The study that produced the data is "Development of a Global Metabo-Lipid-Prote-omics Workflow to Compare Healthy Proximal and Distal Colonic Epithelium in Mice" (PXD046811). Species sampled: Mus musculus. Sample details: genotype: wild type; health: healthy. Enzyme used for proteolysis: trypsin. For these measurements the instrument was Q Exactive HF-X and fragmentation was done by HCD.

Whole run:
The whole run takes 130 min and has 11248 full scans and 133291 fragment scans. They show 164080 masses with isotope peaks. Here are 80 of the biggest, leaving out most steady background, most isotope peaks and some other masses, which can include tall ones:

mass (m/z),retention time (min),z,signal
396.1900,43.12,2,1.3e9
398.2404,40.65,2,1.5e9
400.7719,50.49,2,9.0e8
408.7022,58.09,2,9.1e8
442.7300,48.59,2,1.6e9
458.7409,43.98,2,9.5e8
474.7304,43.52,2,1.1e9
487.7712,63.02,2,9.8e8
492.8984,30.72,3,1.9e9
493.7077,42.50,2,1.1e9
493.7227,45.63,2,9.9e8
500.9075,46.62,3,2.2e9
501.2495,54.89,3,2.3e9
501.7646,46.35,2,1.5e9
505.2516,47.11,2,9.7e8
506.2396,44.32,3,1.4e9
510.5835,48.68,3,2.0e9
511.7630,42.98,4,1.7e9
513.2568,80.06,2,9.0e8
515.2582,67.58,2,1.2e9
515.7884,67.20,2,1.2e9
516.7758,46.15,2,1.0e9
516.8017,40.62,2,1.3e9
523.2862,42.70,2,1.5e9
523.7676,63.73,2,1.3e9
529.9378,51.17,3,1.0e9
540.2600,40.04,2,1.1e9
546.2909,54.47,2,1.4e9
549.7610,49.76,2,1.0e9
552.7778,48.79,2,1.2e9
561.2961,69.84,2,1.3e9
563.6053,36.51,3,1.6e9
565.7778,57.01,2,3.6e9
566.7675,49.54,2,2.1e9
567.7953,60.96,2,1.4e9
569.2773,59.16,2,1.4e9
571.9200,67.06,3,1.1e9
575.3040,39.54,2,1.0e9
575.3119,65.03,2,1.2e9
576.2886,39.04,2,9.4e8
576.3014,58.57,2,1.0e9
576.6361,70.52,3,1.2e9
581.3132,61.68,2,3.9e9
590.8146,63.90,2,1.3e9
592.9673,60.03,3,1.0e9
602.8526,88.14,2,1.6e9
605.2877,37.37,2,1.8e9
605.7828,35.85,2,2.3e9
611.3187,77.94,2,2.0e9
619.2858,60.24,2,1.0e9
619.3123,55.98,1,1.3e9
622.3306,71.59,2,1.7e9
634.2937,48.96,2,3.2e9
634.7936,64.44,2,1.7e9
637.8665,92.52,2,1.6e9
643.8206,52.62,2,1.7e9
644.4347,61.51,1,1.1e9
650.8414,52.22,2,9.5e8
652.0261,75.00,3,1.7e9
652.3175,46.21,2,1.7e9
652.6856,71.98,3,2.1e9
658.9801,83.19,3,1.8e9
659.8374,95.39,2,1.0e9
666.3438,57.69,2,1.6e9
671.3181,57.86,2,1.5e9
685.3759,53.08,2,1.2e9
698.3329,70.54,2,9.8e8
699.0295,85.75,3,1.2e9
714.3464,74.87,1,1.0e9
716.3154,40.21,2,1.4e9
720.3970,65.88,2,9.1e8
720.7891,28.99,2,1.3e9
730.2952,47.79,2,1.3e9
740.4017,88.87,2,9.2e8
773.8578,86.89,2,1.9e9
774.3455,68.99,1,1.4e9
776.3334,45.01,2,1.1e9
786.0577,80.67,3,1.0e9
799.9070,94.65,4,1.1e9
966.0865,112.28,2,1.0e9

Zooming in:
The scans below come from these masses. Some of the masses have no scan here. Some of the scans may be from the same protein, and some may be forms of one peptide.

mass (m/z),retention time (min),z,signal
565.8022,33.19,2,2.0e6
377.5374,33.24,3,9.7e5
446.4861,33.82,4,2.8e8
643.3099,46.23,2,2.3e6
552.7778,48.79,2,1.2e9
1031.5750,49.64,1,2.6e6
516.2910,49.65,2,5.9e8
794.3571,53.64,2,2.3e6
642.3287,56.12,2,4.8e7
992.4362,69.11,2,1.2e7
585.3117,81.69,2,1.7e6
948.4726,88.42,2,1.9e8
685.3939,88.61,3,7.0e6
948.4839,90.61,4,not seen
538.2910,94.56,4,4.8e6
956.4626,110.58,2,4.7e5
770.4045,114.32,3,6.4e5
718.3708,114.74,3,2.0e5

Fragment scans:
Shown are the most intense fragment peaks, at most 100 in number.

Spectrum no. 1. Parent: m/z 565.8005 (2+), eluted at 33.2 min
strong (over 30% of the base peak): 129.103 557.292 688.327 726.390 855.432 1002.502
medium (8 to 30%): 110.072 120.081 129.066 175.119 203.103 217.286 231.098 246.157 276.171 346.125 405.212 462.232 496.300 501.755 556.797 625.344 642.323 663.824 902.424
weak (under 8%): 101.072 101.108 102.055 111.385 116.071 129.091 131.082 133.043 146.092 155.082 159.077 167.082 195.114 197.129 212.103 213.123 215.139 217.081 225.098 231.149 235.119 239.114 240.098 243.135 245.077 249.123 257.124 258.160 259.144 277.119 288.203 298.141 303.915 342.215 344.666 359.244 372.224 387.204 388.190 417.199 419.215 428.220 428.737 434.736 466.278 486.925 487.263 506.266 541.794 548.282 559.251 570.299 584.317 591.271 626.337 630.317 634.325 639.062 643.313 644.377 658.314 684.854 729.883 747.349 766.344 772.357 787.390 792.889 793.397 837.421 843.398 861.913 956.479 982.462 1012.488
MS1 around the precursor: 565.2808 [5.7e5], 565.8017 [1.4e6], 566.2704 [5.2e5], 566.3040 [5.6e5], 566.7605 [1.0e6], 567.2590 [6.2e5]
Rank 1: KFETEHALR
Est. probability: 0.99
Next best: nothing close
Ion assignments: y1 = 175.119, y2 = 288.203, y3 = 359.244, y4 = 496.300, y5 = 625.344, y6 = 726.390, y7 = 855.432, y7(2+) = 428.220, y8 = 1002.502, y8(2+) = 501.755, b2 = 276.171, b3 = 405.212, b4 = 506.266, b6 = 772.357, b7 = 843.398, b8 = 956.479, y3-NH3 = 342.215, y7-H2O = 837.421, y7-H2O(2+) = 419.215, b2-H2O = 258.160, b2-NH3 = 259.144, b3-H2O = 387.204, b3-NH3 = 388.190, a1 = 101.108, prec-H2O(2+) = 556.797, prec-NH3(2+) = 557.292, int(ET-CO) = 203.103, int(ET) = 231.098, int(FE-CO) = 249.123, int(FE) = 277.119, immonium E = 102.055, immonium H = 110.072, immonium F = 120.081

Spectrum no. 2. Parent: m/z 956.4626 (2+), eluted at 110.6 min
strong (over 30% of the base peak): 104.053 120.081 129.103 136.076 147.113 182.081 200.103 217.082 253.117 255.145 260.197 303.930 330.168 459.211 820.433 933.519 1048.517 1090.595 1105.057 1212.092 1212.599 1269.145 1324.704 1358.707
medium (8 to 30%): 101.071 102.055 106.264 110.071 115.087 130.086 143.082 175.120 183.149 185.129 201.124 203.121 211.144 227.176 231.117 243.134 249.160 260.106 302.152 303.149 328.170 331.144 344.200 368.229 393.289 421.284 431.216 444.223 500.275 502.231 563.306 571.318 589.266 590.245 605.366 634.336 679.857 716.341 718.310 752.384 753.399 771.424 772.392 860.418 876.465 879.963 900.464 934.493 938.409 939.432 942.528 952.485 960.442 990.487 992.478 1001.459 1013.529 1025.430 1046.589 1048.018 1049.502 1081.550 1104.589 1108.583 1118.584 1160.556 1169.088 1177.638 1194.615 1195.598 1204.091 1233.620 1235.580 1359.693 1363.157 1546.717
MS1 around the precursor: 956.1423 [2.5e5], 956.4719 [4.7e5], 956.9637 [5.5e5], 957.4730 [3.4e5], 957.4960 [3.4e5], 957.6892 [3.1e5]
Rank 1: TDLEMQIESLKEELAY
Est. probability: 0.99
Next best: nothing close
Ion assignments: y1 = 182.081, y2 = 253.117, y6 = 752.384, y8 = 952.485, y9 = 1081.550, y10 = 1194.615, b2 = 217.082, b3 = 330.168, b4 = 459.211, b5 = 590.245, b6 = 718.310, b8 = 960.442, b10 = 1160.556, b13 = 1546.717, y8-H2O = 934.493, a4 = 431.216, immonium Q = 101.071, immonium E = 102.055, immonium M = 104.053, immonium Y = 136.076

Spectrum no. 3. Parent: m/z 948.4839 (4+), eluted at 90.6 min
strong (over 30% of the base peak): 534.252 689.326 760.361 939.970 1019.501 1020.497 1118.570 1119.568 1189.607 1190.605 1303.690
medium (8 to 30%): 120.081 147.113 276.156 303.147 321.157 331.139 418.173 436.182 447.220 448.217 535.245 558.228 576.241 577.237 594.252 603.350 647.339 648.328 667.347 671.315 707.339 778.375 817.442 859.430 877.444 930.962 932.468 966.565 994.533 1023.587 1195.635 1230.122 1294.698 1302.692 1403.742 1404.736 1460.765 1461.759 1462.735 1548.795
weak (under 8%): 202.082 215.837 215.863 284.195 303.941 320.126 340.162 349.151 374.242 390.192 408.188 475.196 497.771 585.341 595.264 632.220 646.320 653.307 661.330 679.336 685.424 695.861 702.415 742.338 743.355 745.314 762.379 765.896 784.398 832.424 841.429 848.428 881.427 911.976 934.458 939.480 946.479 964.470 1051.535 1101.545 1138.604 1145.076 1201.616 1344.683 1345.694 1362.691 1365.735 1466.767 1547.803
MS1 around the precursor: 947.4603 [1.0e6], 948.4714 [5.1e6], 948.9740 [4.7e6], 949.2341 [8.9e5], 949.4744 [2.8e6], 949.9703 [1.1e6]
Rank 1: GGSFSGTLAVSDGLLSGNEKITM[Oxidation]QNLNDRLASYLDK via the M+3 peak
Est. probability: 0.80
Next best: nothing close
Ion assignments: y1 = 147.113, b3 = 202.082, b4 = 349.151, b5 = 436.182, b7 = 594.252, b8 = 707.339, b9 = 778.375, b10 = 877.444, b11 = 964.470, b15 = 1362.691, y6-NH3 = 679.336, y12-H2O = 1403.742, b4-H2O = 331.139, b5-H2O = 418.173, b6-H2O = 475.196, b7-H2O = 576.241, b8-H2O = 689.326, b9-H2O = 760.361, b10-H2O = 859.430, b15-H2O = 1344.683, b20-NH3(2+) = 930.962, a4 = 321.157, a5 = 408.188, int(LAV) = 284.195, immonium F = 120.081, b15-H2O iso1 = 1345.694, y12-H2O iso1 = 1404.736

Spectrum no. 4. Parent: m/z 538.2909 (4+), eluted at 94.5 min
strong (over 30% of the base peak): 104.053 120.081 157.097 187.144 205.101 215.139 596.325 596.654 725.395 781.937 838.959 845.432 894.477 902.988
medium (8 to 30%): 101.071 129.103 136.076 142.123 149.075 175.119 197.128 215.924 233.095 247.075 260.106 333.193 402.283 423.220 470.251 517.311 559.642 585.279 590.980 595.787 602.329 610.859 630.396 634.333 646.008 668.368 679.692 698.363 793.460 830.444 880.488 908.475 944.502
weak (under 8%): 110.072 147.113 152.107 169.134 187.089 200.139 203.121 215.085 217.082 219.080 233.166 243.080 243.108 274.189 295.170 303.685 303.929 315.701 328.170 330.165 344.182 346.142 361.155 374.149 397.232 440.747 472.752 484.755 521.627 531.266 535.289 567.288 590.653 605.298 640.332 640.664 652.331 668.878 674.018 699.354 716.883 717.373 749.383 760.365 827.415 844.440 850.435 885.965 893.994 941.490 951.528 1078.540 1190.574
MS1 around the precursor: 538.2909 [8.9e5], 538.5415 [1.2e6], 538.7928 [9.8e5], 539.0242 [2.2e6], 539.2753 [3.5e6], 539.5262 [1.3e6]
Rank 1: ITMQNLNDRLASYLDKVR
Est. probability: 0.50
Next best: LTMQNLNDRLASYLDKVR (0.50)
Ion assignments (best match): y1 = 175.119, y2 = 274.189, y3 = 402.283, y4 = 517.311, y5 = 630.396, y5(2+) = 315.701, y6 = 793.460, y6(2+) = 397.232, y7 = 880.488, y7(2+) = 440.747, y8 = 951.528, y10(2+) = 610.859, y11(2+) = 668.368, y12(2+) = 725.395, y13(2+) = 781.937, y13(3+) = 521.627, y14(2+) = 838.959, y14(3+) = 559.642, y15(2+) = 902.988, y15(3+) = 602.329, y16(3+) = 646.008, y16(4+) = 484.755, y17(3+) = 679.692, b2 = 215.139, y12-NH3(2+) = 716.883, y14-NH3(2+) = 830.444, y15-NH3(2+) = 894.477, b2-H2O = 197.128, b3-H2O = 328.170, a2 = 187.144, int(TM-CO) = 205.101, int(TM-H2O) = 215.085, int(TM) = 233.095, int(QN) = 243.108, int(MQ) = 260.106, int(TMQ) = 361.155, int(MQN) = 374.149, immonium Q = 101.071, immonium M = 104.053, immonium Y = 136.076
Looks chimeric with: KKYDVDTLDMVFLDHWK [z=4] - y1 = 147.113, y2 = 333.193, y3 = 470.251, b4 = 535.289, y4 = 585.279, y5 = 698.363, b6 = 749.383, y6 = 845.432, b7 = 850.435, y7 = 944.502, b9 = 1078.540, y9 = 1190.574

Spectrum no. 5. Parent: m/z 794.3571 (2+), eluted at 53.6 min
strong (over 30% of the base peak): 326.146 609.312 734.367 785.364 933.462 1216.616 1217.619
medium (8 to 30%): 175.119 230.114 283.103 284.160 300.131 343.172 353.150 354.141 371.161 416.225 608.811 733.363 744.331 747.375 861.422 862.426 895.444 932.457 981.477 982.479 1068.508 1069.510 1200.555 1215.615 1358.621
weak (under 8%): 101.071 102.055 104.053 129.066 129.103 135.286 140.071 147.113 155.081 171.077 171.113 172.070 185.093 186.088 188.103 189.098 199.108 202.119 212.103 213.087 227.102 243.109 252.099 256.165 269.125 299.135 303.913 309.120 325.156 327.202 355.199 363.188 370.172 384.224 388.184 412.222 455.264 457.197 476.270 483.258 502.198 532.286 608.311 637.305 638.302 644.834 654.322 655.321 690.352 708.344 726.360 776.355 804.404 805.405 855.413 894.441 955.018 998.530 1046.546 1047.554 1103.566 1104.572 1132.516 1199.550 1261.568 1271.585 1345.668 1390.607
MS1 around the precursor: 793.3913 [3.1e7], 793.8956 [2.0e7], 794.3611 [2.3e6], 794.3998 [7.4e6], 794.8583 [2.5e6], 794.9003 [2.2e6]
Rank 1: no peptide assigned

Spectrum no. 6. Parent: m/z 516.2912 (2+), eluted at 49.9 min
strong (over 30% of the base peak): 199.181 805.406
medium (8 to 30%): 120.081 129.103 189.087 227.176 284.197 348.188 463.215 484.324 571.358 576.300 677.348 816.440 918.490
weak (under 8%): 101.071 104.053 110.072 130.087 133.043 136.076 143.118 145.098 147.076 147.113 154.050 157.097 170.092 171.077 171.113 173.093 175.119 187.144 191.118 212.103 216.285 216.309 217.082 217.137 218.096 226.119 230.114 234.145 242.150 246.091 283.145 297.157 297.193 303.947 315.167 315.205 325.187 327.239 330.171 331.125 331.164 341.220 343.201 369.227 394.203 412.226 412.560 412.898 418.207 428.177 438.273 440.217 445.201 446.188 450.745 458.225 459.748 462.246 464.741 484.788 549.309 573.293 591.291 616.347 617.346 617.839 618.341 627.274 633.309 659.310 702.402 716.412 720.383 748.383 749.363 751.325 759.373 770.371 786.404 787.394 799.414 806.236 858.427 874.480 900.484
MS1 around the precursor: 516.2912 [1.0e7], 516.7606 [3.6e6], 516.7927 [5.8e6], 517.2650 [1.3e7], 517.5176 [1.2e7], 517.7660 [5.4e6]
Rank 1: ILGATIDNSK
Est. probability: 0.99
Next best: nothing close
Ion assignments: y1 = 147.113, y2 = 234.145, y3 = 348.188, y4 = 463.215, y5 = 576.300, y6 = 677.348, y7 = 748.383, y8 = 805.406, y9 = 918.490, y9(2+) = 459.748, b2 = 227.176, b3 = 284.197, y1-H2O = 129.103, y1-NH3 = 130.087, y3-NH3 = 331.164, y4-H2O = 445.201, y4-NH3 = 446.188, y8-H2O = 787.394, y8-H2O(2+) = 394.203, y9-H2O = 900.484, y9-H2O(2+) = 450.745, b5-H2O = 438.273, a2 = 199.181, int(LG-CO) = 143.118, int(AT-CO) = 145.098, int(LG) = 171.113, int(AT) = 173.093, int(GAT-H2O) = 212.103, int(GAT) = 230.114, int(LGA) = 242.150

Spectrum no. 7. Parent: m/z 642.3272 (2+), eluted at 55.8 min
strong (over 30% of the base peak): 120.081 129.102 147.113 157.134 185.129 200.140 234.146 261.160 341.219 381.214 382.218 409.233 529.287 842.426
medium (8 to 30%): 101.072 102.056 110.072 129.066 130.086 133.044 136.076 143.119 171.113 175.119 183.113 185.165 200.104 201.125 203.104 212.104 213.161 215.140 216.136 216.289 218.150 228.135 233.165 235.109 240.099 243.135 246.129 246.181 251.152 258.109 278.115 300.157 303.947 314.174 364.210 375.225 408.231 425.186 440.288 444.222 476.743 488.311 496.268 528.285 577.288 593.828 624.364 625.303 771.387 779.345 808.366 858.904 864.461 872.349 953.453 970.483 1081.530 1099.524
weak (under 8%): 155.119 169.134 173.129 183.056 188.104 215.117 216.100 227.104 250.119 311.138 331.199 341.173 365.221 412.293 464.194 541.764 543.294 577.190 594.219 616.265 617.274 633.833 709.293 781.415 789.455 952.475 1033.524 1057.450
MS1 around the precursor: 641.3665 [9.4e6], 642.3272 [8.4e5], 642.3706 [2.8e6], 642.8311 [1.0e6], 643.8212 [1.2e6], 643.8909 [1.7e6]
Rank 1: ALEQAN[Ammonia-loss]GELEVK
Est. probability: 0.70
Next best: nothing close
Ion assignments: y1 = 147.113, y2 = 246.181, y3 = 375.225, y4 = 488.311, y7 = 771.387, y8 = 842.426, y9 = 970.483, y10 = 1099.524, b2 = 185.129, b3 = 314.174, y1-H2O = 129.102, y1-NH3 = 130.086, y9-H2O = 952.475, y9-NH3 = 953.453, y9-H2O(2+) = 476.743, y10-H2O = 1081.530, a2 = 157.134, int(GEL) = 300.157, immonium Q = 101.072, immonium E = 102.056

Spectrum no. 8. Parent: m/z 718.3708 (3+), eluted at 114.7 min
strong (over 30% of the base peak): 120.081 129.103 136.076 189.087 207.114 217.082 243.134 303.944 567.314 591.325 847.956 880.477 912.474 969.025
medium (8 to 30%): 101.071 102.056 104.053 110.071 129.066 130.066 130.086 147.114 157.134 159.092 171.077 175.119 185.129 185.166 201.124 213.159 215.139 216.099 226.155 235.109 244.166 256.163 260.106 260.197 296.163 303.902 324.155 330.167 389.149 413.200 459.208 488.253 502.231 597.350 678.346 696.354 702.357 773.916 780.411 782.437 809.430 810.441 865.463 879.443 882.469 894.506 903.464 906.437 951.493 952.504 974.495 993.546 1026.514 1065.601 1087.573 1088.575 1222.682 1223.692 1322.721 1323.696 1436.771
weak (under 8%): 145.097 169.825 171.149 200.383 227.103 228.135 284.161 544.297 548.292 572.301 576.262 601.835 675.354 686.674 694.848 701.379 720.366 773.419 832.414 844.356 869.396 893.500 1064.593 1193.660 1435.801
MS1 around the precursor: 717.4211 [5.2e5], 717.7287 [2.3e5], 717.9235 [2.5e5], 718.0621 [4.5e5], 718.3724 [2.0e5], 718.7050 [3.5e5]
Relative to scan 2, this peptide measures about 241.18 Da heavier. Shared peaks include that scan's b2, b3 and b4. Shifted by that mass: that scan's y6 to 993.546 (y8 here), y8 to 1193.660 (y10 here), y9 to 1322.721 (y11 here), y10 to 1435.801 (y12 here).
Rank 1: TDLEMQIESLKEELAYLK
Est. probability: 0.99
Next best: nothing close
Ion assignments: y1 = 147.114, y2 = 260.197, y7 = 865.463, y8 = 993.546, y10 = 1193.660, y10(2+) = 597.350, y11 = 1322.721, y12 = 1435.801, y13(2+) = 782.437, y14(2+) = 847.956, y15(2+) = 912.474, y16(2+) = 969.025, y17(2+) = 1026.514, b2 = 217.082, b3 = 330.167, b4 = 459.208, y1-H2O = 129.103, y1-NH3 = 130.086, y13-H2O(2+) = 773.419, y13-NH3(2+) = 773.916, y15-H2O(2+) = 903.464, a2 = 189.087, int(EMQ) = 389.149, int(LEMQ) = 502.231, immonium Q = 101.071, immonium E = 102.056, immonium M = 104.053, immonium Y = 136.076
Looks chimeric with: GLKNVFDEAILAALEPPEPK [z=3] - y2 = 244.166, y5 = 567.314, y6 = 696.354, y8 = 880.477, b9 = 974.495, y10 = 1064.593, b10 = 1087.573

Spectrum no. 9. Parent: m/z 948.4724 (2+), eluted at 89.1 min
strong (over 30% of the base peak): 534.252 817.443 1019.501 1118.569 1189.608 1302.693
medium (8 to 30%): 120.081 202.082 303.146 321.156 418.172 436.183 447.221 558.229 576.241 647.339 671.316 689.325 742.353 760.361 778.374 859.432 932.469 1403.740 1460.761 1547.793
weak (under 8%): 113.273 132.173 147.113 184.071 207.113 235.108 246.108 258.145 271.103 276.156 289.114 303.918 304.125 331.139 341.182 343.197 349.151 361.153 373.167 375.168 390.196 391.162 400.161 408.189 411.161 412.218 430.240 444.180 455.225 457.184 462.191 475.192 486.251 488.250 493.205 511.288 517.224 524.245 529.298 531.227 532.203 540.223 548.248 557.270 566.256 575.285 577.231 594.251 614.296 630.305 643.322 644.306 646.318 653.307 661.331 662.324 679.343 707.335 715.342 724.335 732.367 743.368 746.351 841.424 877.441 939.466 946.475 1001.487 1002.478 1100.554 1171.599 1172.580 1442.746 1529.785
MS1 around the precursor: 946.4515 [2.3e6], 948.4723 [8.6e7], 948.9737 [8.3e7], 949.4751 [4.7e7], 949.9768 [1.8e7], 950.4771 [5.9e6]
Rank 1: GGSFSGTLAVSDGLLSGNEK
Est. probability: 0.99
Next best: nothing close
Ion assignments: y1 = 147.113, y2 = 276.156, y3 = 390.196, y4 = 447.221, y5 = 534.252, y6 = 647.339, y8 = 817.443, y9 = 932.469, y10 = 1019.501, y11 = 1118.569, y12 = 1189.608, y13 = 1302.693, y14 = 1403.740, y15 = 1460.761, y16 = 1547.793, b3 = 202.082, b4 = 349.151, b5 = 436.183, b6 = 493.205, b7 = 594.251, b8 = 707.335, b9 = 778.374, b10 = 877.441, y2-H2O = 258.145, y5-NH3 = 517.224, y6-NH3 = 630.305, y10-H2O = 1001.487, y10-NH3 = 1002.478, y11-H2O = 1100.554, y12-H2O = 1171.599, y12-NH3 = 1172.580, y15-H2O = 1442.746, y16-H2O = 1529.785, b3-H2O = 184.071, b4-H2O = 331.139, b5-H2O = 418.172, b6-H2O = 475.192, b7-H2O = 576.241, b8-H2O = 689.325, b9-H2O = 760.361, b10-H2O = 859.432, a4 = 321.156, a5 = 408.189, a7 = 566.256, a8 = 679.343, prec-H2O(2+) = 939.466, int(SF-CO) = 207.113, int(SF) = 235.108, int(SGT) = 246.108, int(GTLA) = 343.197, immonium F = 120.081

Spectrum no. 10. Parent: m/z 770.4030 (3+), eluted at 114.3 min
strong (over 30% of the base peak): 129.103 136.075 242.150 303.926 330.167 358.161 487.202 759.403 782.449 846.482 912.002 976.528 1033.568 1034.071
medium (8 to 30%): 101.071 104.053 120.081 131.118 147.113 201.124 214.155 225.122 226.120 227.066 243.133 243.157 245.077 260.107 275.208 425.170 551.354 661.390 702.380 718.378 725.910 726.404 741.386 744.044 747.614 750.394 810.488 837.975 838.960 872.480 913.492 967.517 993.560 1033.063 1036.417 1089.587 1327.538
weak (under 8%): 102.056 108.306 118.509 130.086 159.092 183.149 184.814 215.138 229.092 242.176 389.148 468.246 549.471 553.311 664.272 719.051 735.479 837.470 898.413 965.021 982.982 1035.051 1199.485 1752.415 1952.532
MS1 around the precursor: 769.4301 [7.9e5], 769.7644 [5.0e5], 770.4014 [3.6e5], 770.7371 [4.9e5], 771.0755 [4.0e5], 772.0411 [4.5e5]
Rank 1: [Formyl]-TDLEMQIESLKEELAYLKK
Est. probability: 0.85
Next best: nothing close
Ion assignments: y1 = 147.113, y2 = 275.208, y4 = 551.354, y6 = 735.479, y8 = 993.560, y11(2+) = 661.390, y12(2+) = 725.910, y13(2+) = 782.449, y14(2+) = 846.482, y15(2+) = 912.002, y16(2+) = 976.528, y17(2+) = 1033.063, b2 = 245.077, b3 = 358.161, b4 = 487.202, y1-H2O = 129.103, y1-NH3 = 130.086, y14-H2O(2+) = 837.470, y14-NH3(2+) = 837.975, y16-H2O(2+) = 967.517, b2-H2O = 227.066, a1 = 102.056, a3 = 330.167, int(SL) = 201.124, int(QI-CO) = 214.155, int(LE-CO) = 215.138, int(LE-H2O) = 225.122, int(QI) = 242.150, int(LE) = 243.133, int(MQ) = 260.107, int(EMQ) = 389.148, immonium Q = 101.071, immonium M = 104.053, immonium Y = 136.075, y17(2+) iso1 = 1033.568, y17(2+) iso2 = 1034.071

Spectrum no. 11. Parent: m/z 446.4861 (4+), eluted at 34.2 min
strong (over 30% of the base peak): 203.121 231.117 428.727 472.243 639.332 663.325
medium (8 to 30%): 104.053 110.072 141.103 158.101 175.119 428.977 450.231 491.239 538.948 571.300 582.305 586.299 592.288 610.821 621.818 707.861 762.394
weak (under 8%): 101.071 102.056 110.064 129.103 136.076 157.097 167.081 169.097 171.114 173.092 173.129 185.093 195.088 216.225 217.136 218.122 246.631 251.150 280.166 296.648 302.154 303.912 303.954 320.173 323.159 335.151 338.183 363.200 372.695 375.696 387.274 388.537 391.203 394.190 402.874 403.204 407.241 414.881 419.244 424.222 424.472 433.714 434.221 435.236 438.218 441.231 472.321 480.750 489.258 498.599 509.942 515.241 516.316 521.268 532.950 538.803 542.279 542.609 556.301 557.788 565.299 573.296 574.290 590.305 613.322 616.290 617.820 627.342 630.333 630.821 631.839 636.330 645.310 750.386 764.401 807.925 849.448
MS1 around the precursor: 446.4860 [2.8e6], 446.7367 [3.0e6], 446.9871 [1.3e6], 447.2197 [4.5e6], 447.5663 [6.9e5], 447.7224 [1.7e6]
Rank 1: APSIHGGSGGR[Methyl]GVSVSSTR
Est. probability: 0.80
Next best: nothing close
Ion assignments: y1 = 175.119, y3 = 363.200, y4 = 450.231, y6 = 636.330, y11(2+) = 538.803, y12(2+) = 582.305, y12(3+) = 388.537, y13(2+) = 610.821, y14(2+) = 639.332, y15(2+) = 707.861, y15(3+) = 472.243, y16(2+) = 764.401, y16(3+) = 509.942, y17(2+) = 807.925, y17(3+) = 538.948, y18(3+) = 571.300, y18(4+) = 428.727, b2 = 169.097, b14(2+) = 617.820, y14-H2O(2+) = 630.333, y14-NH3(2+) = 630.821, b13-H2O(2+) = 565.299, a2 = 141.103, int(SIH-H2O) = 320.173, int(SIH) = 338.183, int(PSIH) = 435.236, immonium H = 110.072, y18(4+) iso1 = 428.977

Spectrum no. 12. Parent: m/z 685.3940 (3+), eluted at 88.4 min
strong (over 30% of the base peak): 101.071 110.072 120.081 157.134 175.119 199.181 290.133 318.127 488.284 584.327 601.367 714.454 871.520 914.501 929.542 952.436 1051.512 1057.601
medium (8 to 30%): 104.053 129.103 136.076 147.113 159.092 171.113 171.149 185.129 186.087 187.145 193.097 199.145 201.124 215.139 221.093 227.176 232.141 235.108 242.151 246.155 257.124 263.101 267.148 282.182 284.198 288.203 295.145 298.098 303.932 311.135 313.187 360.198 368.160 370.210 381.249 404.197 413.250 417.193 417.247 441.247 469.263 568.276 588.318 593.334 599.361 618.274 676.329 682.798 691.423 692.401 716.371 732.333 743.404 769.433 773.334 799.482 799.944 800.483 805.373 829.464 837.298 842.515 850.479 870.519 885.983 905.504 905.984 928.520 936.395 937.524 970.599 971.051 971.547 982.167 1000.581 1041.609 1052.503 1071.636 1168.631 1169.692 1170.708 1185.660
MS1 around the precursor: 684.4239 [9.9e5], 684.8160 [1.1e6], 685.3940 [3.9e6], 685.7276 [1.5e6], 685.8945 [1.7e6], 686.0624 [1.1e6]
Compared with scan 6, the neutral mass is about 1022.59 Da heavier. Shared peaks include that scan's b2 and b3. Moved by the same mass, divided by the ion's charge: that scan's y1 to 1169.692 (y10 here), y9(2+) to 971.051 (y18(2+) here).
Rank 1: ILGATIDNSKIVLQIDNAR
Est. probability: 0.99
Next best: nothing close
Ion assignments: y1 = 175.119, y2 = 246.155, y3 = 360.198, y5 = 588.318, y6 = 716.371, y7 = 829.464, y8 = 928.520, y9 = 1041.609, y10 = 1169.692, y13(2+) = 743.404, y14(2+) = 799.944, y15(2+) = 850.479, y16(2+) = 885.983, y17(2+) = 914.501, y18(2+) = 971.051, b2 = 227.176, b3 = 284.198, y17-H2O(2+) = 905.504, y17-NH3(2+) = 905.984, a2 = 199.181, immonium Q = 101.071, y18(2+) iso1 = 971.547

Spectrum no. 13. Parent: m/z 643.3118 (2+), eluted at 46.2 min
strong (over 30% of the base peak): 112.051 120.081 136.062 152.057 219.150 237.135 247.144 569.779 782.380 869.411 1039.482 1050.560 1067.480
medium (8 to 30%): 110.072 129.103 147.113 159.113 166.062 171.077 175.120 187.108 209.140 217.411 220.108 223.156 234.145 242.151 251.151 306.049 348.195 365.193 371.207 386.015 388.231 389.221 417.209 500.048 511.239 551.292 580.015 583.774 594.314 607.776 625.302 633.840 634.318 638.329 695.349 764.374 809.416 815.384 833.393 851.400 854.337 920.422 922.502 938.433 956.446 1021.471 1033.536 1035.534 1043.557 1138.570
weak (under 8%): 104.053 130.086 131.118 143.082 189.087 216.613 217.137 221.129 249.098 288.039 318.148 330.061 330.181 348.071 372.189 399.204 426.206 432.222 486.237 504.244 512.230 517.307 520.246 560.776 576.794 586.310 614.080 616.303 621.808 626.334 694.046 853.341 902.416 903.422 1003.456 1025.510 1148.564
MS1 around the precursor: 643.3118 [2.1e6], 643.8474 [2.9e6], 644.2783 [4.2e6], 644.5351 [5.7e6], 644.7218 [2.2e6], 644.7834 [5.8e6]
Rank 1: FVTS[Dehydrated]SSGSYGGVR
Est. probability: 0.70
Next best: FVTSS[Dehydrated]SGSYGGVR (0.15)
Ion assignments (best match): y1 = 175.120, y4 = 388.231, y5 = 551.292, y6 = 638.329, y7 = 695.349, y8 = 782.380, y9 = 869.411, y10 = 938.433, y11 = 1039.482, y11(2+) = 520.246, y12(2+) = 569.779, b2 = 247.144, b3 = 348.195, b4 = 417.209, b5 = 504.244, y4-NH3 = 371.207, y8-H2O = 764.374, y9-H2O = 851.400, y9-H2O(2+) = 426.206, y10-H2O = 920.422, y11-H2O = 1021.471, y11-H2O(2+) = 511.239, y12-H2O(2+) = 560.776, b3-H2O = 330.181, b4-H2O = 399.204, b5-H2O = 486.237, a2 = 219.150, a4 = 389.221, int(TS[Dehydrated]-CO) = 143.082, int(TS[Dehydrated]) = 171.077, immonium F = 120.081

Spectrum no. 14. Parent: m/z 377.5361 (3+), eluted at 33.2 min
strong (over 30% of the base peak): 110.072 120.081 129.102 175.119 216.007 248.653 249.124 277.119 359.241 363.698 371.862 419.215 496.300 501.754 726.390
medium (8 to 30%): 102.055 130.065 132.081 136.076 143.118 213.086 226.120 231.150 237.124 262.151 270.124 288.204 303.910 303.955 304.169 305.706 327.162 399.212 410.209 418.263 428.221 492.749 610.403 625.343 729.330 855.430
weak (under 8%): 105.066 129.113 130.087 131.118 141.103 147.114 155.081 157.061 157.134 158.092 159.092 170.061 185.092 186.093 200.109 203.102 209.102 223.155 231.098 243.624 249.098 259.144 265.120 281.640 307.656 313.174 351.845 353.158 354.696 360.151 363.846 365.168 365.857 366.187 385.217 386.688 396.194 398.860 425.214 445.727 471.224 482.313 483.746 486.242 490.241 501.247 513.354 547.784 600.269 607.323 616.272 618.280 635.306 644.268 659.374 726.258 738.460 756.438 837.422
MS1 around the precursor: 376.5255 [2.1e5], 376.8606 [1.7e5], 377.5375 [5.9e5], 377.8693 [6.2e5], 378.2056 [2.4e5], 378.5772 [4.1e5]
Same neutral mass as scan 1, in a different charge state and at about the same time. Shared peaks include scan 1's y2, y3, y4, y5, y6, y7, y7(2+) and y8(2+).
Rank 1: KFETEHALR
Est. probability: 0.99
Next best: nothing close
Ion assignments: y1 = 175.119, y2 = 288.204, y3 = 359.241, y4 = 496.300, y4(2+) = 248.653, y5 = 625.343, y5(2+) = 313.174, y6 = 726.390, y6(2+) = 363.698, y7 = 855.430, y7(2+) = 428.221, y8(2+) = 501.754, b5 = 635.306, b6(2+) = 386.688, y1-NH3 = 158.092, y5-H2O(2+) = 304.169, y6-H2O(2+) = 354.696, y7-H2O = 837.422, y7-H2O(2+) = 419.215, y8-H2O(2+) = 492.749, b2-NH3 = 259.144, b5-NH3 = 618.280, prec-NH3(3+) = 371.862, int(ET-CO) = 203.102, int(HA) = 209.102, int(ET-H2O) = 213.086, int(ET) = 231.098, int(FE-CO) = 249.124, int(FE) = 277.119, immonium E = 102.055, immonium H = 110.072, immonium F = 120.081, immonium R = 129.113

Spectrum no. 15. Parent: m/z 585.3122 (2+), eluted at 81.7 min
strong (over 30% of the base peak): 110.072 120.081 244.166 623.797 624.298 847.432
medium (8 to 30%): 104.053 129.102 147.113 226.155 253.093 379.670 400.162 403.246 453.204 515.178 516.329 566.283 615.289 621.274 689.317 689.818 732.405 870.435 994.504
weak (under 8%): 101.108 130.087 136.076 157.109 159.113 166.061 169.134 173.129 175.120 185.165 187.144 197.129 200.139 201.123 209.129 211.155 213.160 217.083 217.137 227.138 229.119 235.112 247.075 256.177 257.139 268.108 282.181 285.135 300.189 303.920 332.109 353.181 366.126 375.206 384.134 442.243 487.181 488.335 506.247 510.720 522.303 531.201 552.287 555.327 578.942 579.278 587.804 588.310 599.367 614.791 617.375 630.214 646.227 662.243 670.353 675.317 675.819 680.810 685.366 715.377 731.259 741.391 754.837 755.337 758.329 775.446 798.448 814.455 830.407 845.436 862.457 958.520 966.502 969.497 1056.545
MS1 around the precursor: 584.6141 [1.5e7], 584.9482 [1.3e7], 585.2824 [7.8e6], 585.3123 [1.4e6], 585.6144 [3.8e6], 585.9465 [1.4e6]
Rank 1: LSVEADIN[Ammonia-loss]GLR
Est. probability: 0.35
Next best: nothing close
Ion assignments: y1 = 175.120, y4 = 442.243, y5 = 555.327, y6 = 670.353, y7 = 741.391, y8 = 870.435, y9 = 969.497, y10 = 1056.545, b2 = 201.123, b3 = 300.189, y1-H2O = 157.109, b3-H2O = 282.181, a2 = 173.129

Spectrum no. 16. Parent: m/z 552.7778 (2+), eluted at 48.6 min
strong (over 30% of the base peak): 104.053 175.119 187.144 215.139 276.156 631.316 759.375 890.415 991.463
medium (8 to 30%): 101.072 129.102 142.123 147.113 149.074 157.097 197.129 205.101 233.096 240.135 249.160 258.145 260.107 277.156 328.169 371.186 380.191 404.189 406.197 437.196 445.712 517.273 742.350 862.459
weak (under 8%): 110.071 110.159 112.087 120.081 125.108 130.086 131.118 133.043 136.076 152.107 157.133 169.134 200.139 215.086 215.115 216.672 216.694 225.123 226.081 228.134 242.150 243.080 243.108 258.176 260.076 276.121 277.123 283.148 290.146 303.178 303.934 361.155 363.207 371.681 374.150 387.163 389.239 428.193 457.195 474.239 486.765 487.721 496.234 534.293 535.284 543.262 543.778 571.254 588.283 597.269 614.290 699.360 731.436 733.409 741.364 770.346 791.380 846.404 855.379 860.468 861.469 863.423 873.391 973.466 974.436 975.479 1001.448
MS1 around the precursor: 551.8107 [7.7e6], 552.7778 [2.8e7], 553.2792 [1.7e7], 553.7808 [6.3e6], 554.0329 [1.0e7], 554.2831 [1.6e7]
Rank 1: ITMQNLNDR
Est. probability: 0.50
Next best: LTMQNLNDR (0.50)
Ion assignments (best match): y1 = 175.119, y2 = 290.146, y3 = 404.189, y4 = 517.273, y5 = 631.316, y6 = 759.375, y6(2+) = 380.191, y7 = 890.415, y7(2+) = 445.712, y8 = 991.463, y8(2+) = 496.234, b2 = 215.139, b4 = 474.239, b5 = 588.283, y3-NH3 = 387.163, y5-NH3 = 614.290, y6-H2O = 741.364, y6-NH3 = 742.350, y6-H2O(2+) = 371.186, y6-NH3(2+) = 371.681, y7-NH3 = 873.391, y7-NH3(2+) = 437.196, y8-NH3 = 974.436, y8-NH3(2+) = 487.721, b2-H2O = 197.129, b3-H2O = 328.169, b5-NH3 = 571.254, a2 = 187.144, prec-H2O(2+) = 543.778, int(NL-CO) = 200.139, int(TM-CO) = 205.101, int(TM-H2O) = 215.086, int(QN-CO) = 215.115, int(NL) = 228.134, int(TM) = 233.096, int(QN) = 243.108, int(MQ) = 260.107, int(TMQ) = 361.155, int(MQN) = 374.150, immonium Q = 101.072, immonium M = 104.053, immonium R-NH3 = 112.087

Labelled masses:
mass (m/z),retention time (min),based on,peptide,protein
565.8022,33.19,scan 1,KFETEHALR,Krt19 (or a close relative)
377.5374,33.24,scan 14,KFETEHALR,Krt19 (or a close relative)
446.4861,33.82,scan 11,APSIHGGSGGR[Methyl]GVSVSSTR (uncertain),"Krt19 (or a close relative), if the peptide is right"
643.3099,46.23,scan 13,FVTS[Dehydrated]SSGSYGGVR (site uncertain),Krt19 (or a close relative)
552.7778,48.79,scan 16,ITMQNLNDR (I or L uncertain),Krt19 (or a close relative)
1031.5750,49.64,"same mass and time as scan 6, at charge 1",ILGATIDNSK,Krt19 (or a close relative)
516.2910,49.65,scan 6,ILGATIDNSK,Krt19 (or a close relative)
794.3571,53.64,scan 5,unknown,-
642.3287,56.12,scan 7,ALEQAN[Ammonia-loss]GELEVK (uncertain),"Krt19 (or a close relative), if the peptide is right"
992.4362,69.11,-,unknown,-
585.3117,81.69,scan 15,LSVEADIN[Ammonia-loss]GLR (only a guess),"Krt19 (or a close relative), if the peptide is right"
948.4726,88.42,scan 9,GGSFSGTLAVSDGLLSGNEK,Krt19 (or a close relative)
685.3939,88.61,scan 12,ILGATIDNSKIVLQIDNAR,Krt19 (or a close relative)
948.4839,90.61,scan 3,GGSFSGTLAVSDGLLSGNEKITM[Oxidation]QNLNDRLASYLDK via the M+3 peak (uncertain),"Krt19 (or a close relative), if the peptide is right"
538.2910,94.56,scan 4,ITMQNLNDRLASYLDKVR (I or L uncertain),Krt19 (or a close relative)
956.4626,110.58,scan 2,TDLEMQIESLKEELAY,Krt19 (or a close relative)
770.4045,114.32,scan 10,[Formyl]-TDLEMQIESLKEELAYLKK,Krt19 (or a close relative)
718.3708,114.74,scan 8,TDLEMQIESLKEELAYLK,Krt19 (or a close relative)

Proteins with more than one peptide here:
- Scans 1, 2, 4, 6, 8, 9, 10, 12, 13, 14 and 16: 10 peptides of Keratin, type I cytoskeletal 19 (Krt19, P19001). These scans cover residues 52-102, 144-162, 171-179 and 201-219 of its 403 residues. 2 of the peptides could also come from a close relative. Scans 3, 7, 11 and 15 may belong here too.